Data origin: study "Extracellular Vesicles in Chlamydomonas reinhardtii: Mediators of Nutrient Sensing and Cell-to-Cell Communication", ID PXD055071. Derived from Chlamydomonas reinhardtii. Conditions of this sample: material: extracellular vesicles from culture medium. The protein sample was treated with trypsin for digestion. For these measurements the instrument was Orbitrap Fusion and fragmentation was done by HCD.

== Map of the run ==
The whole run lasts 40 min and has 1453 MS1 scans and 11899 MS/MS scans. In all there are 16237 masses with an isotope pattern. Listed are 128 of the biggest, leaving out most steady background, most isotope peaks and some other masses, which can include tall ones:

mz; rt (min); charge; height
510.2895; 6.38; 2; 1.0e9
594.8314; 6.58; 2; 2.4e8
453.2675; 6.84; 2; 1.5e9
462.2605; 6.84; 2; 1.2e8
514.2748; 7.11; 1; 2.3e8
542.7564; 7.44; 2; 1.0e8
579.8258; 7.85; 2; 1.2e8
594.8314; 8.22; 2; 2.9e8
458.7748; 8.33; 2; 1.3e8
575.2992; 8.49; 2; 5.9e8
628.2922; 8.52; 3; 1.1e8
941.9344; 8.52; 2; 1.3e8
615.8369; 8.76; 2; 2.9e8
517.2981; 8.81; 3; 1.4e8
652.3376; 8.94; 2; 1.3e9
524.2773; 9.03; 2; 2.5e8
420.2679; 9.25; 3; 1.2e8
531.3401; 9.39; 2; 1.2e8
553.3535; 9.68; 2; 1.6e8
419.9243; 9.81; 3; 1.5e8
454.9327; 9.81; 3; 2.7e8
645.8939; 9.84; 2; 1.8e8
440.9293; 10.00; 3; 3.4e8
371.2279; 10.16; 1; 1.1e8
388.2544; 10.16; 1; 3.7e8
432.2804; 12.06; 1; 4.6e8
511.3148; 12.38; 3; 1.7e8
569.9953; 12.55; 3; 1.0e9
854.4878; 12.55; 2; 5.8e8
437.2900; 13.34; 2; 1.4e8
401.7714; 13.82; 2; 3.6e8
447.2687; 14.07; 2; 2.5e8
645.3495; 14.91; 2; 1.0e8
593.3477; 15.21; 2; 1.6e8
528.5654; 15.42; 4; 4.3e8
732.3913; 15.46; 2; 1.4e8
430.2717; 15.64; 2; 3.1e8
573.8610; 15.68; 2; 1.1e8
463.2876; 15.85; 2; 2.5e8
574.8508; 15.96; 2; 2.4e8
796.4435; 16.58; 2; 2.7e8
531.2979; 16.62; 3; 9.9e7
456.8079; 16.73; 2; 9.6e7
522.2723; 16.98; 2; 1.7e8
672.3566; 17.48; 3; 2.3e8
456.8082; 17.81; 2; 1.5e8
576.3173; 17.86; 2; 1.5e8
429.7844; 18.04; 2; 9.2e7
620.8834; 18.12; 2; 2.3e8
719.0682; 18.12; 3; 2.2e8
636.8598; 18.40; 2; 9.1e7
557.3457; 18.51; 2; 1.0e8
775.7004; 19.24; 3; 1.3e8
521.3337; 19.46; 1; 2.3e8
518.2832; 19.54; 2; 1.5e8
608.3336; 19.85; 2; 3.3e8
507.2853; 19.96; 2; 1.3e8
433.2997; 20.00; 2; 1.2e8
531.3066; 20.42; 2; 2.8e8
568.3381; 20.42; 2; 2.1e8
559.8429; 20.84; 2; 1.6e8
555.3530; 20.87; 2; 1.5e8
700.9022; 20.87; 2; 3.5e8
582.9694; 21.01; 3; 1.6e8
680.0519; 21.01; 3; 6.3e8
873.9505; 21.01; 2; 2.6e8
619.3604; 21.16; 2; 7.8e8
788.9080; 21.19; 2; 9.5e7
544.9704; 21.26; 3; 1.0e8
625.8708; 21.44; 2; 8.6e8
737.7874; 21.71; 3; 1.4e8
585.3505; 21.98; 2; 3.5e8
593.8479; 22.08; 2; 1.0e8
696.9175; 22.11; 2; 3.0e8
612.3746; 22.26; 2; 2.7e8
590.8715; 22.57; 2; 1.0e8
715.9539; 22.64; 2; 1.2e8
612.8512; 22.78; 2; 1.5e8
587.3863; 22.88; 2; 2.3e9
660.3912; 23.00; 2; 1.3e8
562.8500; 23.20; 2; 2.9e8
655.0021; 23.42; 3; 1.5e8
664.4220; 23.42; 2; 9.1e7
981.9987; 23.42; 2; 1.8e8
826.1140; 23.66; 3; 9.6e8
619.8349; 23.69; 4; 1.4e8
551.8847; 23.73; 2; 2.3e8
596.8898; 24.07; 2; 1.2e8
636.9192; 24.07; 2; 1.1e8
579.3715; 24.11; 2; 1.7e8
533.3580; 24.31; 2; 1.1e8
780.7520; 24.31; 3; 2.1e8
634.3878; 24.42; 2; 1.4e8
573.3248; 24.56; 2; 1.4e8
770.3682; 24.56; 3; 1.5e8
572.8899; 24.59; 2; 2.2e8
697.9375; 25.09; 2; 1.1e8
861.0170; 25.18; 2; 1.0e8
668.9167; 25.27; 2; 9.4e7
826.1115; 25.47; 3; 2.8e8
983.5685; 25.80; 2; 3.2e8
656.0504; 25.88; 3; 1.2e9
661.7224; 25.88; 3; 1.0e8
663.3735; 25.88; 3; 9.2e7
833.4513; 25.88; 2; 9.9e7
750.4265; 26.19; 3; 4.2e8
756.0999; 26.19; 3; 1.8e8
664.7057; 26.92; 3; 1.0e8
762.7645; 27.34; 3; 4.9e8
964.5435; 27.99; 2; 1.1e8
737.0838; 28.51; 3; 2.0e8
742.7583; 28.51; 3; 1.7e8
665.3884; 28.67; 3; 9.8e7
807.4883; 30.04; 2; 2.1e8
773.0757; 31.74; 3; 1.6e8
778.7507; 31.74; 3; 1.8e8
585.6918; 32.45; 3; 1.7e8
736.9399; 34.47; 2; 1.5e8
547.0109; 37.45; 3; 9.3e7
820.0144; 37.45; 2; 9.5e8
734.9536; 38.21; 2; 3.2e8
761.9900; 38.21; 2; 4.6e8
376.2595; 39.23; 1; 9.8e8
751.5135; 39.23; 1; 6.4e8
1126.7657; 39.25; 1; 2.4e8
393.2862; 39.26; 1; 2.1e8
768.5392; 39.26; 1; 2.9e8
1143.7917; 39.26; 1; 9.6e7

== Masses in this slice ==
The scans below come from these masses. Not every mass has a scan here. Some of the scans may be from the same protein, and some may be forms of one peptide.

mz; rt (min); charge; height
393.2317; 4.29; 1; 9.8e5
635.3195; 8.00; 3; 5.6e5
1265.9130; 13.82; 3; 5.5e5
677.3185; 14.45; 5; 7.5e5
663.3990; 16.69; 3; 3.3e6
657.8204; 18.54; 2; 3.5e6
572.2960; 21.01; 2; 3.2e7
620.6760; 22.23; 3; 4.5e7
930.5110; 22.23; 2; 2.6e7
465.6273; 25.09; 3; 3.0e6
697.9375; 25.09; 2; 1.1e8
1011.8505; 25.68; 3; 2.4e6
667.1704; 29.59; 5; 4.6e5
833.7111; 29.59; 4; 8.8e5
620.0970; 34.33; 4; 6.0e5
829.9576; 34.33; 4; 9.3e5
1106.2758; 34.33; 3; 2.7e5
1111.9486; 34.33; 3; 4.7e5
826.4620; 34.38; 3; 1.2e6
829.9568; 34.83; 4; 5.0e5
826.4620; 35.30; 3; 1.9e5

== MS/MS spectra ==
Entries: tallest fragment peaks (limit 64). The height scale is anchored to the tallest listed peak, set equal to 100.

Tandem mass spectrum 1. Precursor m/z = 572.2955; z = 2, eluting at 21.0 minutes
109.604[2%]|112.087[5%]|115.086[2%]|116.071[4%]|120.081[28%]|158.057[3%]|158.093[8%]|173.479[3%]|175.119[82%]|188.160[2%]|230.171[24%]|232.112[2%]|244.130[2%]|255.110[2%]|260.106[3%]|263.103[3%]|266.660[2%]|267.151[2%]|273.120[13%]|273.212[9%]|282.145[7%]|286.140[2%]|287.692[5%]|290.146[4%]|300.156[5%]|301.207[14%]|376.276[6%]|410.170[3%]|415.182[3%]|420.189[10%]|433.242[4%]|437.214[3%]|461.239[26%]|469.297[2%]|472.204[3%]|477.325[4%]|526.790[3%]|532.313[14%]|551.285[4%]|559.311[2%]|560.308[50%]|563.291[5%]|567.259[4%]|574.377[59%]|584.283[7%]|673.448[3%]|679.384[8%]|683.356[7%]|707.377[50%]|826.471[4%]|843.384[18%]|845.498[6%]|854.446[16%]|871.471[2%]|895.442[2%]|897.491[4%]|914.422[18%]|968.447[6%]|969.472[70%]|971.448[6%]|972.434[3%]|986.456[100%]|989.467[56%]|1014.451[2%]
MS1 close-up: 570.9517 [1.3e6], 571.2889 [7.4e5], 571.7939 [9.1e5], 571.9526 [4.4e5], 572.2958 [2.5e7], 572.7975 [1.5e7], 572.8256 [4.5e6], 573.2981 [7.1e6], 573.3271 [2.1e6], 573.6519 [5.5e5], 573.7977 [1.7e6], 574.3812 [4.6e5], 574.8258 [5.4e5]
Peptide: (+229.16)-AC(+57.02)VFFDR (prob. 99%)
Annotated peaks: 175.119 = y1 +R; 290.146 = y2 +D; 437.214 = y3 +F; 584.283 = y4 +F; 683.356 = y5 +V; 843.384 = y6 +C(+57.02); 301.207 = b1 +(+229.16)-A; 461.239 = b2 +C(+57.02); 560.308 = b3 +V; 707.377 = b4 +F; 854.446 = b5 +F; 969.472 = b6 +D; 158.093 = y1-NH3; 273.120 = y2-NH3; 420.189 = y3-NH3; 567.259 = y4-NH3; 273.212 = a1; 433.242 = a2; 532.313 = a3; 679.384 = a4; 563.291 = p-H2O 2+; 232.112 = internal-C(+57.02)V-CO; 260.106 = internal-C(+57.02)V; 263.103 = internal-FD; 410.170 = internal-FFD; 112.087 = imm(R-NH3); 120.081 = imm(F); 230.171 = tag ion

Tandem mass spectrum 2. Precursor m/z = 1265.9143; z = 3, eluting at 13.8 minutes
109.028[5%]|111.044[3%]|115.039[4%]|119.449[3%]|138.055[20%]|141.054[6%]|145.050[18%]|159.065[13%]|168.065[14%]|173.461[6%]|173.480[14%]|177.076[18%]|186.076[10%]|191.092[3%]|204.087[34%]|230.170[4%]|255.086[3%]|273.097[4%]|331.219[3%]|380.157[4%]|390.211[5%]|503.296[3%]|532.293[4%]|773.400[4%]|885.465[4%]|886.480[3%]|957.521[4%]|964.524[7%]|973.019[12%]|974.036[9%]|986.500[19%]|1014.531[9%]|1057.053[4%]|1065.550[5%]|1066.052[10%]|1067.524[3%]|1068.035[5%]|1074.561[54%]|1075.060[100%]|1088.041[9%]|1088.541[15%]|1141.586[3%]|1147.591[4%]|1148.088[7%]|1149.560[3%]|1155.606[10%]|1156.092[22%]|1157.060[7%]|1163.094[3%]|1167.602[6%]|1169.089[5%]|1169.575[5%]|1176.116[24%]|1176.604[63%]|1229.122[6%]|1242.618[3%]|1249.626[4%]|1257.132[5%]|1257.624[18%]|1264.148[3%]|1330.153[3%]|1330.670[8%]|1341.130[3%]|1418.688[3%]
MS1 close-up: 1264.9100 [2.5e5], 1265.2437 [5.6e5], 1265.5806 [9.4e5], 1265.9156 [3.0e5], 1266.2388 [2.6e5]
Peptide: (+229.16)-TSGGPSGIAGN(+1850.69)NTVIGSAR (prob. 90%)
Annotated peaks: 390.211 = y4; 503.296 = y5 +I; 331.219 = b1 +(+229.16)-T; 532.293 = b4 +SGG; 773.400 = b7 +PSG; 886.480 = b8 +I; 957.521 = b9 +A; 1014.531 = b10 +G; 1242.618 = b12 +NN; 1155.606 = y12-NH3; 138.055 = HexNAc fragment oxonium; 168.065 = HexNAc-2H2O oxonium; 186.076 = HexNAc-H2O oxonium; 204.087 = HexNAc oxonium; 973.019 = Y0 2+; 1074.561 = Y1 2+; 1147.591 = Y1+Fuc 2+; 1176.116 = Y2 2+; 1257.132 = Y3 2+; 230.170 = tag ion; 1075.060 = Y1 2+ M+1; 1148.088 = Y1+Fuc 2+ M+1

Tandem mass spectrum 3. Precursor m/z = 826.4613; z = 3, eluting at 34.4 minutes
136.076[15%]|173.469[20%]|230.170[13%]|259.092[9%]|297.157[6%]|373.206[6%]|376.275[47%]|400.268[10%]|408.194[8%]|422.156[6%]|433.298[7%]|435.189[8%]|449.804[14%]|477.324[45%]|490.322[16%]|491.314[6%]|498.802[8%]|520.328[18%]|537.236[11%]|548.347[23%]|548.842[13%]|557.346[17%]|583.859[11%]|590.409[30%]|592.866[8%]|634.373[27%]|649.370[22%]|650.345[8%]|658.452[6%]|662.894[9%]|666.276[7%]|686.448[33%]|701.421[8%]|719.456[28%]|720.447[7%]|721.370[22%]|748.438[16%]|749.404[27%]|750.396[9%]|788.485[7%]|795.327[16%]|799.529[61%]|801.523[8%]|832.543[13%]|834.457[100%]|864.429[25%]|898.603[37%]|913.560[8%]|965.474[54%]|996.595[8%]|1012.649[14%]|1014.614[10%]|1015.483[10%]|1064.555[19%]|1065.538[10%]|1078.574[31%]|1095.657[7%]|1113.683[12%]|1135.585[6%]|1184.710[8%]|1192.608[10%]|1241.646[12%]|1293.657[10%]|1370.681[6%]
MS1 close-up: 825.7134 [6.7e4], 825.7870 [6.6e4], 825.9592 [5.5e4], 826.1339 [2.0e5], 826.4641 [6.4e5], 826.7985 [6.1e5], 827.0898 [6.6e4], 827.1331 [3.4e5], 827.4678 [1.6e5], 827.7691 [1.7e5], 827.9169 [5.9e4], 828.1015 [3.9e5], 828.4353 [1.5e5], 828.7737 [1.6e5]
Peptide: (+229.16)-FLPVIVNTATGAVTDN(+0.98)NSGK(+229.16) (prob. 95%)
Annotated peaks: 376.275 = y1 +K(+229.16); 433.298 = y2 +G; 520.328 = y3 +S; 634.373 = y4 +N; 749.404 = y5 +N(+0.98); 864.429 = y6 +D; 965.474 = y7 +T; 1064.555 = y8 +V; 1135.585 = y9 +A; 1192.608 = y10 +G; 1293.657 = y11 +T; 490.322 = b2 +(+229.16)-FL; 686.448 = b4 +PV; 799.529 = b5 +I; 898.603 = b6 +V; 1012.649 = b7 +N; 1113.683 = b8 +T; 1184.710 = b9 +A; 1095.657 = b8-H2O; 658.452 = a4; 230.170 = tag ion

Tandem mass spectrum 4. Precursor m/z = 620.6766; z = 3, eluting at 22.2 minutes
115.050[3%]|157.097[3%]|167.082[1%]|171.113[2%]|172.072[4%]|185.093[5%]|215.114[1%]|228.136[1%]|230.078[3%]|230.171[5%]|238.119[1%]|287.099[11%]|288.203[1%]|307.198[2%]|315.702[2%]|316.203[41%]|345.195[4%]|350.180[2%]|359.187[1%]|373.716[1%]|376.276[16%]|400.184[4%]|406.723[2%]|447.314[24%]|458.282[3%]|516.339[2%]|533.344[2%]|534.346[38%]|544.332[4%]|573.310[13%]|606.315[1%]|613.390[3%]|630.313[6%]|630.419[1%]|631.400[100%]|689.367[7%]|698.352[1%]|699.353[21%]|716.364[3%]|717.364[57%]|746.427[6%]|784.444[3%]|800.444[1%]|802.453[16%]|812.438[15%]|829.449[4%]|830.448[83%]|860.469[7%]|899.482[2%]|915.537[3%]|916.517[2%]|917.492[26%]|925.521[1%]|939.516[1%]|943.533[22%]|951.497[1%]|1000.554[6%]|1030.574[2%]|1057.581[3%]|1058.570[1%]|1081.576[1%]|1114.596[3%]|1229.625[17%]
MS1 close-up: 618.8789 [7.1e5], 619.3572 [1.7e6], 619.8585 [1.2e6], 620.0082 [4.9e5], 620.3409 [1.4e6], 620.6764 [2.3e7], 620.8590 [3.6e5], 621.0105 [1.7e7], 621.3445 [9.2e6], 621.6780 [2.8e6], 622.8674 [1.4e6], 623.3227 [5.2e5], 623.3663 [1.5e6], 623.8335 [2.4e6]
Peptide: (+229.16)-DLDGSLIGGGDPSAK(+229.16) (prob. 99%)
Annotated peaks: 376.276 = y1 +K(+229.16); 447.314 = y2 +A; 534.346 = y3 +S; 631.400 = y4 +P; 316.203 = y4 2+; 746.427 = y5 +D; 373.716 = y5 2+; 860.469 = y7 +GG; 917.492 = y8 +G; 1030.574 = y9 +I; 345.195 = b1 +(+229.16)-D; 458.282 = b2 +L; 573.310 = b3 +D; 717.364 = b5 +GS; 830.448 = b6 +L; 943.533 = b7 +I; 1000.554 = b8 +G; 1057.581 = b9 +G; 1114.596 = b10 +G; 1229.625 = b11 +D; 516.339 = y3-H2O; 613.390 = y4-H2O; 307.198 = y4-H2O 2+; 899.482 = y8-H2O; 699.353 = b5-H2O; 812.438 = b6-H2O; 925.521 = b7-H2O; 689.367 = a5; 802.453 = a6; 915.537 = a7; 115.050 = internal-GG; 157.097 = internal-PS-CO; 167.082 = internal-PS-H2O; 171.113 = internal-IG; 172.072 = internal-GGG; 185.093 = internal-PS; 228.136 = internal-IGG; 230.078 = internal-GGD; 287.099 = internal-GGGD; 230.171 = tag ion

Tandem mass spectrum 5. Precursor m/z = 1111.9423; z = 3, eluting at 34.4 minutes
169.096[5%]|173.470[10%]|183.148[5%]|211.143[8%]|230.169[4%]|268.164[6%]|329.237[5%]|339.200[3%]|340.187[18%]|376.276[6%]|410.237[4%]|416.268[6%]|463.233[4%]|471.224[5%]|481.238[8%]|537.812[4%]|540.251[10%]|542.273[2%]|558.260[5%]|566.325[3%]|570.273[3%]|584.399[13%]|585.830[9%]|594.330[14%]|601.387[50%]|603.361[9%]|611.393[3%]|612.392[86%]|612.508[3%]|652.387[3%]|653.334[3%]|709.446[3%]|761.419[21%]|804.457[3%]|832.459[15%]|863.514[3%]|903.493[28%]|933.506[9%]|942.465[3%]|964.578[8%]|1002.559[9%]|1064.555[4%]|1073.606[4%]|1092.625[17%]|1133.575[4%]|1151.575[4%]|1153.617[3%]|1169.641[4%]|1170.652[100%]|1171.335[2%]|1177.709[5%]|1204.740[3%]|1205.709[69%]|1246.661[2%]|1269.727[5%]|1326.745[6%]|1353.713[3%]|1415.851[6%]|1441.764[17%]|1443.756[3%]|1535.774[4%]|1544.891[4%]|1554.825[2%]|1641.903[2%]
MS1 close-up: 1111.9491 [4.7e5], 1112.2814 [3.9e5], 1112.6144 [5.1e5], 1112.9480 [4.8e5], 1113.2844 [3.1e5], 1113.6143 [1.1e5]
Peptide: (+229.16)-VSPVPPGTQLPIEM(+15.99)SIN(+0.98)GVPAVAAC(+57.02)PQK(+229.16) as its M+1 isotope (prob. 90%)
Annotated peaks: 376.276 = y1 +K(+229.16); 601.387 = y3 +PQ; 761.419 = y4 +C(+57.02); 832.459 = y5 +A; 903.493 = y6 +A; 1002.559 = y7 +V; 1073.606 = y8 +A; 1170.652 = y9 +P; 585.830 = y9 2+; 1269.727 = y10 +V; 1326.745 = y11 +G; 1441.764 = y12 +N(+0.98); 1641.903 = y14 +SI; 1064.555 = y18 2+; 329.237 = b1 +(+229.16)-V; 416.268 = b2 +S; 612.392 = b4 +PV; 709.446 = b5 +P; 863.514 = b7 +PG; 964.578 = b8 +T; 1092.625 = b9 +Q; 1205.709 = b10 +L; 1415.851 = b12 +PI; 1544.891 = b13 +E; 1153.617 = y9-NH3; 584.399 = a4; 1177.709 = a10; 169.096 = internal-PA; 183.148 = internal-LP-CO; 211.143 = internal-LP; 268.164 = internal-VPA; 339.200 = internal-QLP; 340.187 = internal-PIE; 410.237 = internal-PAVAA; 481.238 = internal-PPGTQ; 570.273 = internal-PAVAAC(+57.02); 230.169 = tag ion

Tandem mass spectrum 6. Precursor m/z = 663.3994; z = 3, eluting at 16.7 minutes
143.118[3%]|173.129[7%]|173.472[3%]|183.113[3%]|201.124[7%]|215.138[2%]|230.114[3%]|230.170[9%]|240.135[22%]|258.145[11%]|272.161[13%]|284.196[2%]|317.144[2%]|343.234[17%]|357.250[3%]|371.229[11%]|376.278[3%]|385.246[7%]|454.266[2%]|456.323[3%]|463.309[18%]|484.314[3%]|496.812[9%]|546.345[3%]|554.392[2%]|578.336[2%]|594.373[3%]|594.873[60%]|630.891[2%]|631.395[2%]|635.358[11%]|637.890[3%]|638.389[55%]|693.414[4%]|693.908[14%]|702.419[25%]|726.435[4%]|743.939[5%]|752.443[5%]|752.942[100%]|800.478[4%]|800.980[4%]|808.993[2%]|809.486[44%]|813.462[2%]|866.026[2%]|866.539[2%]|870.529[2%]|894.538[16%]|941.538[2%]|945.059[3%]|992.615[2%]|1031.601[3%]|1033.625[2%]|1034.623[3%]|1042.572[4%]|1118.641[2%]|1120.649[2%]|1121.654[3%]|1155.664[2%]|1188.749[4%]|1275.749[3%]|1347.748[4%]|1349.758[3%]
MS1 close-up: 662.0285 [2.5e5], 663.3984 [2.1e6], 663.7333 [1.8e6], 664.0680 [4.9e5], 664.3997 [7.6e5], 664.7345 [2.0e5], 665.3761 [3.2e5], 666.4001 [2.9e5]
Peptide: VTGLITQSPVK(+229.16)GDSK(+229.16) (prob. 99%)
Annotated peaks: 376.278 = y1 +K(+229.16); 463.309 = y2 +S; 578.336 = y3 +D; 635.358 = y4 +G; 992.615 = y5 +K(+229.16); 496.812 = y5 2+; 546.345 = y6 2+ +V; 1188.749 = y7 +P; 594.873 = y7 2+; 638.389 = y8 2+ +S; 702.419 = y9 2+ +Q; 752.942 = y10 2+ +T; 809.486 = y11 2+ +I; 866.026 = y12 2+ +L; 894.538 = y13 2+ +G; 945.059 = y14 2+ +T; 201.124 = b2 +VT; 258.145 = b3 +G; 371.229 = b4 +L; 484.314 = b5 +I; 693.414 = y9-H2O 2+; 693.908 = y9-NH3 2+; 743.939 = y10-H2O 2+; 800.478 = y11-H2O 2+; 183.113 = b2-H2O; 240.135 = b3-H2O; 173.129 = a2; 343.234 = a4; 215.138 = internal-IT; 230.114 = internal-TQ; 272.161 = internal-TGL; 284.196 = internal-GLI; 317.144 = internal-TQS; 385.246 = internal-TGLI; 726.435 = internal-PVK(+229.16)GD; 230.170 = tag ion; 800.980 = y11-H2O 2+ M+1

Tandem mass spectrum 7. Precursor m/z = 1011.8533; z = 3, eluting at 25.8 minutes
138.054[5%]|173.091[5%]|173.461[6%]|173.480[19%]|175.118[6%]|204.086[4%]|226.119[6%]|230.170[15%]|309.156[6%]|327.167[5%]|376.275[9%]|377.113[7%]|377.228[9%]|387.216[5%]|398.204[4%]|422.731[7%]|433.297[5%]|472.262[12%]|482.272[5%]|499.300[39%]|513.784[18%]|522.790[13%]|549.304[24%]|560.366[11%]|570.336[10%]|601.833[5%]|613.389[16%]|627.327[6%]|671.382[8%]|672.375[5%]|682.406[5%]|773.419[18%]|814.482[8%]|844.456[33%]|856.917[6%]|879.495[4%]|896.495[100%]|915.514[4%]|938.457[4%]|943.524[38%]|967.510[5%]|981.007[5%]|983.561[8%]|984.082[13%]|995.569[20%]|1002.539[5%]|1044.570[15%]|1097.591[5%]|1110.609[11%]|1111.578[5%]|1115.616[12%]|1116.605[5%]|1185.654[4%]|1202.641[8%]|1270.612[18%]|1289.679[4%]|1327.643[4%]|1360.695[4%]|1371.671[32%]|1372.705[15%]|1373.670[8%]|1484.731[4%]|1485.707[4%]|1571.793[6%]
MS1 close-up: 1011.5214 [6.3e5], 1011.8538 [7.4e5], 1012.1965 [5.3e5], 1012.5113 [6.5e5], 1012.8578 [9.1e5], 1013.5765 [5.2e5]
Peptide: (+229.16)-VGGAVC(+57.02)AVTASSATSITC(+57.02)DVPQTAPAGVR as its M+1 isotope (prob. 99%)
Annotated peaks: 175.118 = y1 +R; 499.300 = y5; 570.336 = y6 +A; 671.382 = y7 +T; 896.495 = y9 +PQ; 995.569 = y10 +V; 1110.609 = y11 +D; 1270.612 = y12 +C(+57.02); 1371.671 = y13 +T; 1484.731 = y14 +I; 1571.793 = y15 +S; 613.389 = b5; 773.419 = b6 +C(+57.02); 844.456 = b7 +A; 943.524 = b8 +V; 1044.570 = b9 +T; 1115.616 = b10 +A; 1202.641 = b11 +S; 1289.679 = b12 +S; 1360.695 = b13 +A; 482.272 = y5-NH3; 1097.591 = b10-H2O; 173.091 = internal-TA; 226.119 = internal-PQ; 309.156 = internal-PQT-H2O; 327.167 = internal-PQT; 377.113 = internal-TC(+57.02)D; 398.204 = internal-PQTA; 230.170 = tag ion

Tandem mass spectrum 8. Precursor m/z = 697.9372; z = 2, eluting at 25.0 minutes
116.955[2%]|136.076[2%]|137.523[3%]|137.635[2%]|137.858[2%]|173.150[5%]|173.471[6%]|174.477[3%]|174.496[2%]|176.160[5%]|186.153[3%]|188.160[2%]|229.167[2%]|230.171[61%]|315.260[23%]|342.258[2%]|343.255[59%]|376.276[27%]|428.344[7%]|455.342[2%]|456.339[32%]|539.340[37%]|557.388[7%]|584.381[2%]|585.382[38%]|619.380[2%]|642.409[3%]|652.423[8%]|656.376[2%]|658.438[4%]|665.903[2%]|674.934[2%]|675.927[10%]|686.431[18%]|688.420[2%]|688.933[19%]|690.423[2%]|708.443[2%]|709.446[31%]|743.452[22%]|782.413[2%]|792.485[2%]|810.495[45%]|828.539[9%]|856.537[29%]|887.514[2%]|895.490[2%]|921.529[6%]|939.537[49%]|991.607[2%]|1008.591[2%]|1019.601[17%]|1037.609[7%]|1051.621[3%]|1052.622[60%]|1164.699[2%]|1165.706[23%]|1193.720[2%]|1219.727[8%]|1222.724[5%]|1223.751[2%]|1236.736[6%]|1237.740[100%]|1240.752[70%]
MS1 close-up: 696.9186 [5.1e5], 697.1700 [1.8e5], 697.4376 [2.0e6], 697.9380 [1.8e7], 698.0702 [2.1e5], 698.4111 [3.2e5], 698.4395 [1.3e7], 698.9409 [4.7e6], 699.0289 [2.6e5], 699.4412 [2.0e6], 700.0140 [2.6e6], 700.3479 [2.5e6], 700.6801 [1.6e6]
Peptide: (+229.16)-LIETGIYK(+229.16) (prob. 99%)
Annotated peaks: 376.276 = y1 +K(+229.16); 539.340 = y2 +Y; 652.423 = y3 +I; 709.446 = y4 +G; 810.495 = y5 +T; 939.537 = y6 +E; 1052.622 = y7 +I; 343.255 = b1 +(+229.16)-L; 456.339 = b2 +I; 585.382 = b3 +E; 686.431 = b4 +T; 743.452 = b5 +G; 856.537 = b6 +I; 1019.601 = b7 +Y; 792.485 = y5-H2O; 921.529 = y6-H2O; 315.260 = a1; 428.344 = a2; 557.388 = a3; 658.438 = a4; 828.539 = a6; 991.607 = a7; 688.933 = p-H2O 2+; 136.076 = imm(Y); 230.171 = tag ion

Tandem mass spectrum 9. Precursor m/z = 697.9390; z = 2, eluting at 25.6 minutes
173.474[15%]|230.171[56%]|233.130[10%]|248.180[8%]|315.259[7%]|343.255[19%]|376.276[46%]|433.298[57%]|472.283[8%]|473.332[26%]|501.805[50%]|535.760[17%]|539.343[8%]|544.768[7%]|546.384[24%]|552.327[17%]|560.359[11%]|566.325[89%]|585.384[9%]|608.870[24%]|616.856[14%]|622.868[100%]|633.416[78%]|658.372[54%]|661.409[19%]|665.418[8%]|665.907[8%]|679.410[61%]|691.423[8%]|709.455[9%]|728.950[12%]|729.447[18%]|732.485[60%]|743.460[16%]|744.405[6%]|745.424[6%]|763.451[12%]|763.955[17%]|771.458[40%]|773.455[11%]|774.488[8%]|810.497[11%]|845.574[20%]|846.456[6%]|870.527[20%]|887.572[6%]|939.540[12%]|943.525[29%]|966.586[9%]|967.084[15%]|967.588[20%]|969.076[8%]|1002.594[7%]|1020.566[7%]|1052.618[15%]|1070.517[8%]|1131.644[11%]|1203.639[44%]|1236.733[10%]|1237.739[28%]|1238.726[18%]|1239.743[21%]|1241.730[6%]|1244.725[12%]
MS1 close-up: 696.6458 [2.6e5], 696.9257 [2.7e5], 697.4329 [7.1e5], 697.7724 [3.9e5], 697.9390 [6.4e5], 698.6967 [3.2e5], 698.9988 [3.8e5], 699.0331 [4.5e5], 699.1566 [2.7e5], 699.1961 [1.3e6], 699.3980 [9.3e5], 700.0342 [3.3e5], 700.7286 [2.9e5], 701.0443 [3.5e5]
Same precursor as scan 8. The peaks in common include scan 8's b3, b5, y1, y2, y4, y5, y6 and y7.
Peptide: (+229.16)-LIETGIYK(+229.16) (prob. 90%)
Annotated peaks: 376.276 = y1 +K(+229.16); 539.343 = y2 +Y; 709.455 = y4 +GI; 810.497 = y5 +T; 939.540 = y6 +E; 1052.618 = y7 +I; 343.255 = b1 +(+229.16)-L; 585.384 = b3 +IE; 743.460 = b5 +TG; 315.259 = a1; 230.171 = tag ion

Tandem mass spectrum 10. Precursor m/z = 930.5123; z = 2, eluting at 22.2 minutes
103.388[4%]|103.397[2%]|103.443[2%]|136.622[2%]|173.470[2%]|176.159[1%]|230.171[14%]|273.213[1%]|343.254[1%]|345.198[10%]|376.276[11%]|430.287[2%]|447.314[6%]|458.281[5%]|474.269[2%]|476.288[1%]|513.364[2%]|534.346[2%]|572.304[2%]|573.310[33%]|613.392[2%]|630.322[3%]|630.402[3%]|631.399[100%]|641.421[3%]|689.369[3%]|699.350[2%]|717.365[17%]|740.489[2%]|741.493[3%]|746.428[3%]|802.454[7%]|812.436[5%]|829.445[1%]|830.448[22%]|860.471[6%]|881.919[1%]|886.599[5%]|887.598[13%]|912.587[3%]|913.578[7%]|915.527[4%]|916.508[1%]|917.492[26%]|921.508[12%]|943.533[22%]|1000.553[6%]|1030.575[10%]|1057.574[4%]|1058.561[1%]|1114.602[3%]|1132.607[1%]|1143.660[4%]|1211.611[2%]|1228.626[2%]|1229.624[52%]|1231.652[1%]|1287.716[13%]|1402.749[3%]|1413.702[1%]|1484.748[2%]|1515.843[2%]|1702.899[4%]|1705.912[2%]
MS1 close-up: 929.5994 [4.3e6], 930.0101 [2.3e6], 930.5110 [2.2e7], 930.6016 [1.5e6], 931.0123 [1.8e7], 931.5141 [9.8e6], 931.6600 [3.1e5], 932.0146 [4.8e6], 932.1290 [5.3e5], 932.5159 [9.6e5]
Same neutral mass as scan 4, in a different charge state and at about the same time. Shared peaks include scan 4's y1, y2, y3, y4, y5, y7, y8 and y9.
Peptide: (+229.16)-DLDGSLIGGGDPSAK(+229.16) (prob. 99%)
Annotated peaks: 376.276 = y1 +K(+229.16); 447.314 = y2 +A; 534.346 = y3 +S; 631.399 = y4 +P; 746.428 = y5 +D; 860.471 = y7 +GG; 917.492 = y8 +G; 1030.575 = y9 +I; 1143.660 = y10 +L; 1287.716 = y12 +GS; 1402.749 = y13 +D; 345.198 = b1 +(+229.16)-D; 458.281 = b2 +L; 573.310 = b3 +D; 717.365 = b5 +GS; 830.448 = b6 +L; 943.533 = b7 +I; 1000.553 = b8 +G; 1057.574 = b9 +G; 1114.602 = b10 +G; 1229.624 = b11 +D; 1413.702 = b13 +PS; 1484.748 = b14 +A; 613.392 = y4-H2O; 699.350 = b5-H2O; 812.436 = b6-H2O; 1211.611 = b11-H2O; 430.287 = a2; 689.369 = a5; 802.454 = a6; 921.508 = p-H2O 2+; 230.171 = tag ion

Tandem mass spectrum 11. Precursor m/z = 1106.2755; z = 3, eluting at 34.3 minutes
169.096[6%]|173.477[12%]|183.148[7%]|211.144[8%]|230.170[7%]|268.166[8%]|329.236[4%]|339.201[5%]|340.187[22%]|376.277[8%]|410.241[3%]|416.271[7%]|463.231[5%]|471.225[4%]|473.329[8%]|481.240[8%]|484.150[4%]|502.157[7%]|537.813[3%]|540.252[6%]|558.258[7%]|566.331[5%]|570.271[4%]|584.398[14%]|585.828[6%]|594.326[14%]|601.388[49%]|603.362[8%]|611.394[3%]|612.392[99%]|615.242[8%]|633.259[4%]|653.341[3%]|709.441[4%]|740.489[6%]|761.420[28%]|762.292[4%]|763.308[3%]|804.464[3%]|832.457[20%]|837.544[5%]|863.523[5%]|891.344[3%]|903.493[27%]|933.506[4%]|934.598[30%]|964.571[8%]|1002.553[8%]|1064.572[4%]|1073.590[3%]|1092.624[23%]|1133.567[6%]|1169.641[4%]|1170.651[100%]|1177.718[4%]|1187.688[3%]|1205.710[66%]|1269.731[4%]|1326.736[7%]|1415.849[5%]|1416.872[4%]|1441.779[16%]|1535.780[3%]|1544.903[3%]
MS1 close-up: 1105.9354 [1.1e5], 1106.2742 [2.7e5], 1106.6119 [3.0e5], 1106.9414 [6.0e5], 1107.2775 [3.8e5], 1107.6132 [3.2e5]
Peptide: (+229.16)-VSPVPPGTQLPIEMSIN(+0.98)GVPAVAAC(+57.02)PQK(+229.16) (prob. 90%)
Annotated peaks: 376.277 = y1 +K(+229.16); 601.388 = y3 +PQ; 761.420 = y4 +C(+57.02); 832.457 = y5 +A; 903.493 = y6 +A; 1002.553 = y7 +V; 1073.590 = y8 +A; 1170.651 = y9 +P; 585.828 = y9 2+; 1269.731 = y10 +V; 1326.736 = y11 +G; 1441.779 = y12 +N(+0.98); 329.236 = b1 +(+229.16)-V; 416.271 = b2 +S; 612.392 = b4 +PV; 709.441 = b5 +P; 863.523 = b7 +PG; 964.571 = b8 +T; 1092.624 = b9 +Q; 1205.710 = b10 +L; 1415.849 = b12 +PI; 1544.903 = b13 +E; 1187.688 = b10-H2O; 584.398 = a4; 1177.718 = a10; 169.096 = internal-PA; 183.148 = internal-LP-CO; 211.144 = internal-LP; 268.166 = internal-VPA; 339.201 = internal-QLP; 340.187 = internal-PIE; 410.241 = internal-PAVAA; 471.225 = internal-PIEM; 481.240 = internal-PPGTQ; 558.258 = internal-PIEMS; 570.271 = internal-PAVAAC(+57.02); 594.326 = internal-PPGTQL; 230.170 = tag ion

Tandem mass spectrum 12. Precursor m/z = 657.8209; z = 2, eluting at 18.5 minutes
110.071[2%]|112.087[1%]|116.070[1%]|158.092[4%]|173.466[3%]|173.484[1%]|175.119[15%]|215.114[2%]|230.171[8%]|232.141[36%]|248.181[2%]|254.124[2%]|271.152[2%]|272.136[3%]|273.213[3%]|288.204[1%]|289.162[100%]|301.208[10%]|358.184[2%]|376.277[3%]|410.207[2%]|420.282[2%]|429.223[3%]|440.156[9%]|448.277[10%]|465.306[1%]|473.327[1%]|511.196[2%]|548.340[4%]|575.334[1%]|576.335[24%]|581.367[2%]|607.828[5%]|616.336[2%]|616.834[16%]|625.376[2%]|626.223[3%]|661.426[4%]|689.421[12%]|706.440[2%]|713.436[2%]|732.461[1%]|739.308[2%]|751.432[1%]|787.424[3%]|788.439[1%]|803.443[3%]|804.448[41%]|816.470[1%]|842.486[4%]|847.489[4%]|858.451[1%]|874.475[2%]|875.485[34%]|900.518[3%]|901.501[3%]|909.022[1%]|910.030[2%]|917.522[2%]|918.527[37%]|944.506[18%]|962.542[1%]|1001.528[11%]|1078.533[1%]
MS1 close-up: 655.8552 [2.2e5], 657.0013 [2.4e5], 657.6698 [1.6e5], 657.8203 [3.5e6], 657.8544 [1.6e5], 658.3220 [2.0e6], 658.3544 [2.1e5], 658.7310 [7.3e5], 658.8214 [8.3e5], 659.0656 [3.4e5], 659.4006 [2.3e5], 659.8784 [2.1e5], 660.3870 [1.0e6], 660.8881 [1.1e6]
Peptide: (+229.16)-AFQIDAC(+47.98)GGR (prob. 90%)
Annotated peaks: 175.119 = y1 +R; 232.141 = y2 +G; 289.162 = y3 +G; 440.156 = y4 +C(+47.98); 511.196 = y5 +A; 626.223 = y6 +D; 739.308 = y7 +I; 301.208 = b1 +(+229.16)-A; 448.277 = b2 +F; 576.335 = b3 +Q; 689.421 = b4 +I; 804.448 = b5 +D; 875.485 = b6 +A; 158.092 = y1-NH3; 215.114 = y2-NH3; 271.152 = y3-H2O; 272.136 = y3-NH3; 787.424 = b5-NH3; 858.451 = b6-NH3; 273.213 = a1; 420.282 = a2; 548.340 = a3; 661.426 = a4; 847.489 = a6; 112.087 = imm(R-NH3); 230.171 = tag ion

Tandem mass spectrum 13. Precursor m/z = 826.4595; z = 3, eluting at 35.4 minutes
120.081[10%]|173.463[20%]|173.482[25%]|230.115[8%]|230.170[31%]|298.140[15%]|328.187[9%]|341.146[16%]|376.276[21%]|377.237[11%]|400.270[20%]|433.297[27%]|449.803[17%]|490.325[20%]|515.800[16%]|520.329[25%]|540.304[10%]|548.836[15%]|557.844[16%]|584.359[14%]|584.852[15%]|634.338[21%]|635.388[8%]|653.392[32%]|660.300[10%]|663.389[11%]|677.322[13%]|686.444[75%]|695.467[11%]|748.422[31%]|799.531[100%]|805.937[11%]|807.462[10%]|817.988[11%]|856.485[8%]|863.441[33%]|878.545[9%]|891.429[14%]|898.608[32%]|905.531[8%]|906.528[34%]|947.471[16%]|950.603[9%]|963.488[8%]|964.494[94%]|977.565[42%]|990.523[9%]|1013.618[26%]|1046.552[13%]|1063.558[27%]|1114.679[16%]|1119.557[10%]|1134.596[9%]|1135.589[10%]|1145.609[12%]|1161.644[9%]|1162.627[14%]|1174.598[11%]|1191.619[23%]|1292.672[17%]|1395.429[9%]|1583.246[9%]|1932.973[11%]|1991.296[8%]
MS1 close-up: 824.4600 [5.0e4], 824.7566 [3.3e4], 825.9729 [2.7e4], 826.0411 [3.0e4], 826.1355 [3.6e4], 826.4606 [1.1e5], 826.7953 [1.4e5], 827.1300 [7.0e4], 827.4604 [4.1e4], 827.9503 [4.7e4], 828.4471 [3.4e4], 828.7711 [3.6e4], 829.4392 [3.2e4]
The same precursor as scan 3. A modification may sit on another residue here, which would move the fragments between the two sites. Shared peaks include scan 3's b2, b4, b5, b6, y1, y2 and y3.
Peptide: (+229.16)-FLPVIVN(+0.98)TATGAVTDNNSGK(+229.16) (prob. 99%)
Annotated peaks: 376.276 = y1 +K(+229.16); 433.297 = y2 +G; 520.329 = y3 +S; 748.422 = y5 +NN; 863.441 = y6 +D; 964.494 = y7 +T; 1063.558 = y8 +V; 1134.596 = y9 +A; 1191.619 = y10 +G; 1292.672 = y11 +T; 377.237 = b1 +(+229.16)-F; 490.325 = b2 +L; 686.444 = b4 +PV; 799.531 = b5 +I; 898.608 = b6 +V; 1013.618 = b7 +N(+0.98); 1114.679 = b8 +T; 947.471 = y7-NH3; 1046.552 = y8-NH3; 1174.598 = y10-NH3; 230.115 = internal-ATG; 328.187 = internal-IVN(+0.98); 120.081 = imm(F); 230.170 = tag ion

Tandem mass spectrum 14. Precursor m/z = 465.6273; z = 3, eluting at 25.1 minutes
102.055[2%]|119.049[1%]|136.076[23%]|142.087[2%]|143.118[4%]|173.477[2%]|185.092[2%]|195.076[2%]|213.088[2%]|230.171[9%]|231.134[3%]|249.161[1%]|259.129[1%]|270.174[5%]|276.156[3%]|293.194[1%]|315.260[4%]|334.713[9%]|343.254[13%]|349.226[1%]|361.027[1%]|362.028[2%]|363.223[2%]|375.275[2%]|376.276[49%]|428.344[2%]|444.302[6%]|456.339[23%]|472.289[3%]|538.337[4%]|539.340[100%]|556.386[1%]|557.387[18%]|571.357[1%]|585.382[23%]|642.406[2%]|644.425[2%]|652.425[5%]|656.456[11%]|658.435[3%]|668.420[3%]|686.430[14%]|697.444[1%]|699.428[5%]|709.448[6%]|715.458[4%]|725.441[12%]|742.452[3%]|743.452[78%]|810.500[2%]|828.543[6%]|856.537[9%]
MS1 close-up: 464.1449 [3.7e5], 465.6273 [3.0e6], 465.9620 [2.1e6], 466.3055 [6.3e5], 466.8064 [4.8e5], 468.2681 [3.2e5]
Same neutral mass as scan 8, at another charge and at about the same time. The peaks in common include scan 8's b4, b5, b6, y1, y2, y3, y4 and y5.
Peptide: (+229.16)-LIETGIYK(+229.16) (prob. 99%)
Annotated peaks: 376.276 = y1 +K(+229.16); 539.340 = y2 +Y; 270.174 = y2 2+; 652.425 = y3 +I; 709.448 = y4 +G; 810.500 = y5 +T; 343.254 = b1 +(+229.16)-L; 456.339 = b2 +I; 585.382 = b3 +E; 686.430 = b4 +T; 743.452 = b5 +G; 856.537 = b6 +I; 668.420 = b4-H2O; 725.441 = b5-H2O; 315.260 = a1; 428.344 = a2; 557.387 = a3; 658.435 = a4; 715.458 = a5; 828.543 = a6; 102.055 = imm(E); 136.076 = imm(Y); 230.171 = tag ion

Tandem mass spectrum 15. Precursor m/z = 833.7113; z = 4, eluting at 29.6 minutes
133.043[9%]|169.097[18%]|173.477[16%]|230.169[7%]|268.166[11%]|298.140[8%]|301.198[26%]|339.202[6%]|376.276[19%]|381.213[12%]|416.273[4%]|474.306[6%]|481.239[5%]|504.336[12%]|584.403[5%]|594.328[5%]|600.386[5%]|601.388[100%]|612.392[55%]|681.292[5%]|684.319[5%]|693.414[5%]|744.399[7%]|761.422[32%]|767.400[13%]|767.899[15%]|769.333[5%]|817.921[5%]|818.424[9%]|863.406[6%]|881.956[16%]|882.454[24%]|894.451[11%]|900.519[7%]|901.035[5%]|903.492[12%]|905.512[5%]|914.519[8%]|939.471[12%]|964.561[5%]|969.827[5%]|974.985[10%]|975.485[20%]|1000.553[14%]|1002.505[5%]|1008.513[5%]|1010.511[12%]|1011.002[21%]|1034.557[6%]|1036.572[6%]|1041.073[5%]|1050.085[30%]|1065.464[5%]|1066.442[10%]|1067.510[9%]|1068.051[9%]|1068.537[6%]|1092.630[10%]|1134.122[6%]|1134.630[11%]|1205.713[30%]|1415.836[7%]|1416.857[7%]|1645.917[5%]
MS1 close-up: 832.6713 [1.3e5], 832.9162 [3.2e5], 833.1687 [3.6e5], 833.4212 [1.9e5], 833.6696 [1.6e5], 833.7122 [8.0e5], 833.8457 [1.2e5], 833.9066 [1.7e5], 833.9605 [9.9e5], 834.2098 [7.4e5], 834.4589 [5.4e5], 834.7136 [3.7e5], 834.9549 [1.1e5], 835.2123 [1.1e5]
Relative to scan 11, this peptide measures about 15.01 Da heavier. Recurring here: that scan's b8, b9, b10, b12, y1, y3, y4 and y6.
Peptide: (+229.16)-VSPVPPGTQLPIEM(+15.99)SINGVPAVAAC(+57.02)PQK(+229.16) (prob. 90%)
Annotated peaks: 376.276 = y1 +K(+229.16); 504.336 = y2 +Q; 601.388 = y3 +P; 301.198 = y3 2+; 761.422 = y4 +C(+57.02); 381.213 = y4 2+; 903.492 = y6 +AA; 416.273 = b2 +(+229.16)-VS; 612.392 = b4 +PV; 964.561 = b8; 1092.630 = b9 +Q; 1205.713 = b10 +L; 1415.836 = b12 +PI; 744.399 = y4-NH3; 169.097 = internal-PA; 268.166 = internal-VPA; 339.202 = internal-QLP; 481.239 = internal-PPGTQ; 594.328 = internal-PPGTQL; 133.043 = imm(C(cam)); 230.169 = tag ion

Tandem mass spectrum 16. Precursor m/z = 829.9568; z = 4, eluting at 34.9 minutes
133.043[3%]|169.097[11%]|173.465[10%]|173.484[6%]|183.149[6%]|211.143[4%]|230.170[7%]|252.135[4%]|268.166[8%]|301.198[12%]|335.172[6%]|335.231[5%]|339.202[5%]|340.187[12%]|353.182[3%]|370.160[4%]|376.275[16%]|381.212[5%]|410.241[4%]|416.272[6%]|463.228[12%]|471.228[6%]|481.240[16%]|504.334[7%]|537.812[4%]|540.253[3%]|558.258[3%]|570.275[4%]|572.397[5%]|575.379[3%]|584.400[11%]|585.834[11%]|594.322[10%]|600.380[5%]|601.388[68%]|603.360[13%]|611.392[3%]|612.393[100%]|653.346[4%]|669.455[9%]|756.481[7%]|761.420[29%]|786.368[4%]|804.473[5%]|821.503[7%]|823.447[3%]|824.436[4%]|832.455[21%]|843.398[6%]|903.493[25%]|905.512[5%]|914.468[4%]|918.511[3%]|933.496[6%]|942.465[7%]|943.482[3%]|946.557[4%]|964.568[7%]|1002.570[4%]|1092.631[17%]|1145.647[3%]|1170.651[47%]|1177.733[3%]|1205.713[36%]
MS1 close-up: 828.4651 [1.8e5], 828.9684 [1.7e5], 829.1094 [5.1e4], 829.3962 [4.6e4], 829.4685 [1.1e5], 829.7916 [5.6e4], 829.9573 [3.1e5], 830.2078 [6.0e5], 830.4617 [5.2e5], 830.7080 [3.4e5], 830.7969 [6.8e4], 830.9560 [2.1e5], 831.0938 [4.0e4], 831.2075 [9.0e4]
Same neutral mass as scan 11, at another charge. Recurring here: that scan's y1, y3, y4, y5, y6, y7, y9 and y9 2+.
Peptide: (+229.16)-VSPVPPGTQLPIEMSIN(+0.98)GVPAVAAC(+57.02)PQK(+229.16) (prob. 90%)
Annotated peaks: 376.275 = y1 +K(+229.16); 504.334 = y2 +Q; 601.388 = y3 +P; 301.198 = y3 2+; 761.420 = y4 +C(+57.02); 381.212 = y4 2+; 832.455 = y5 +A; 903.493 = y6 +A; 1002.570 = y7 +V; 1170.651 = y9 +PA; 585.834 = y9 2+; 416.272 = b2 +(+229.16)-VS; 612.393 = b4 +PV; 964.568 = b8; 1092.631 = b9 +Q; 1205.713 = b10 +L; 946.557 = b8-H2O; 584.400 = a4; 169.097 = internal-PA; 183.149 = internal-LP-CO; 211.143 = internal-LP; 252.135 = internal-PPG; 268.166 = internal-VPA; 339.202 = internal-QLP; 340.187 = internal-PIE; 353.182 = internal-PPGT; 410.241 = internal-PAVAA; 471.228 = internal-PIEM; 481.240 = internal-PPGTQ; 558.258 = internal-PIEMS; 570.275 = internal-PAVAAC(+57.02); 594.322 = internal-PPGTQL; 133.043 = imm(C(cam)); 230.170 = tag ion

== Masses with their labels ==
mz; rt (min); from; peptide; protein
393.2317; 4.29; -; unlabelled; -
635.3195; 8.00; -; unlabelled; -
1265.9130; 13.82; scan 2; (+229.16)-TSGGPSGIAGN(+1850.69)NTVIGSAR; Fibrocystin-L (A0A2K3DKH4)
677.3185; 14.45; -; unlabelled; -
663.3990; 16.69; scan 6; VTGLITQSPVK(+229.16)GDSK(+229.16); Fibrocystin-L (A0A2K3DKH4)
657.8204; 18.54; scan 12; (+229.16)-AFQIDAC(+47.98)GGR; Fibrocystin-L (A0A2K3DKH4)
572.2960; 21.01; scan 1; (+229.16)-AC(+57.02)VFFDR; Fibrocystin-L (A0A2K3DKH4)
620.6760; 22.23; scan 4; (+229.16)-DLDGSLIGGGDPSAK(+229.16); Fibrocystin-L (A0A2K3DKH4)
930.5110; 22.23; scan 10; (+229.16)-DLDGSLIGGGDPSAK(+229.16); Fibrocystin-L (A0A2K3DKH4)
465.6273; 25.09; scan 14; (+229.16)-LIETGIYK(+229.16); Fibrocystin-L (A0A2K3DKH4)
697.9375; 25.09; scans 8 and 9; (+229.16)-LIETGIYK(+229.16); Fibrocystin-L (A0A2K3DKH4)
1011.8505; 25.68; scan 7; (+229.16)-VGGAVC(+57.02)AVTASSATSITC(+57.02)DVPQTAPAGVR as its M+1 isotope; Fibrocystin-L (A0A2K3DKH4)
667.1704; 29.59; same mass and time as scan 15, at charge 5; (+229.16)-VSPVPPGTQLPIEM(+15.99)SINGVPAVAAC(+57.02)PQK(+229.16); Fibrocystin-L (A0A2K3DKH4)
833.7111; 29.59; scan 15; (+229.16)-VSPVPPGTQLPIEM(+15.99)SINGVPAVAAC(+57.02)PQK(+229.16); Fibrocystin-L (A0A2K3DKH4)
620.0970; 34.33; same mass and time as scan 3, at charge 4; (+229.16)-FLPVIVNTATGAVTDN(+0.98)NSGK(+229.16); Fibrocystin-L (A0A2K3DKH4)
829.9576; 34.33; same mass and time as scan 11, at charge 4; (+229.16)-VSPVPPGTQLPIEMSIN(+0.98)GVPAVAAC(+57.02)PQK(+229.16); Fibrocystin-L (A0A2K3DKH4)
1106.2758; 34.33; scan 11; (+229.16)-VSPVPPGTQLPIEMSIN(+0.98)GVPAVAAC(+57.02)PQK(+229.16); Fibrocystin-L (A0A2K3DKH4)
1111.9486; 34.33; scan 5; (+229.16)-VSPVPPGTQLPIEM(+15.99)SIN(+0.98)GVPAVAAC(+57.02)PQK(+229.16) as its M+1 isotope; Fibrocystin-L (A0A2K3DKH4)
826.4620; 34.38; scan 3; (+229.16)-FLPVIVNTATGAVTDN(+0.98)NSGK(+229.16); Fibrocystin-L (A0A2K3DKH4)
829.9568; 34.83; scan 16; (+229.16)-VSPVPPGTQLPIEMSIN(+0.98)GVPAVAAC(+57.02)PQK(+229.16); Fibrocystin-L (A0A2K3DKH4)
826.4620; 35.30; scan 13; (+229.16)-FLPVIVN(+0.98)TATGAVTDNNSGK(+229.16); Fibrocystin-L (A0A2K3DKH4)

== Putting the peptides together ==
- Scans 1, 2, 3, 4, 5, 6, 7, 8, 9, 10, 11, 12, 13, 14, 15 and 16: 9 peptides of Fibrocystin-L (CHLRE_07g340450v5, A0A2K3DKH4). These scans cover residues 964-992, 1631-1638, 1678-1705, 1957-2005, 2854-2868, 3453-3459 and 3859-3873 of its 4952 residues.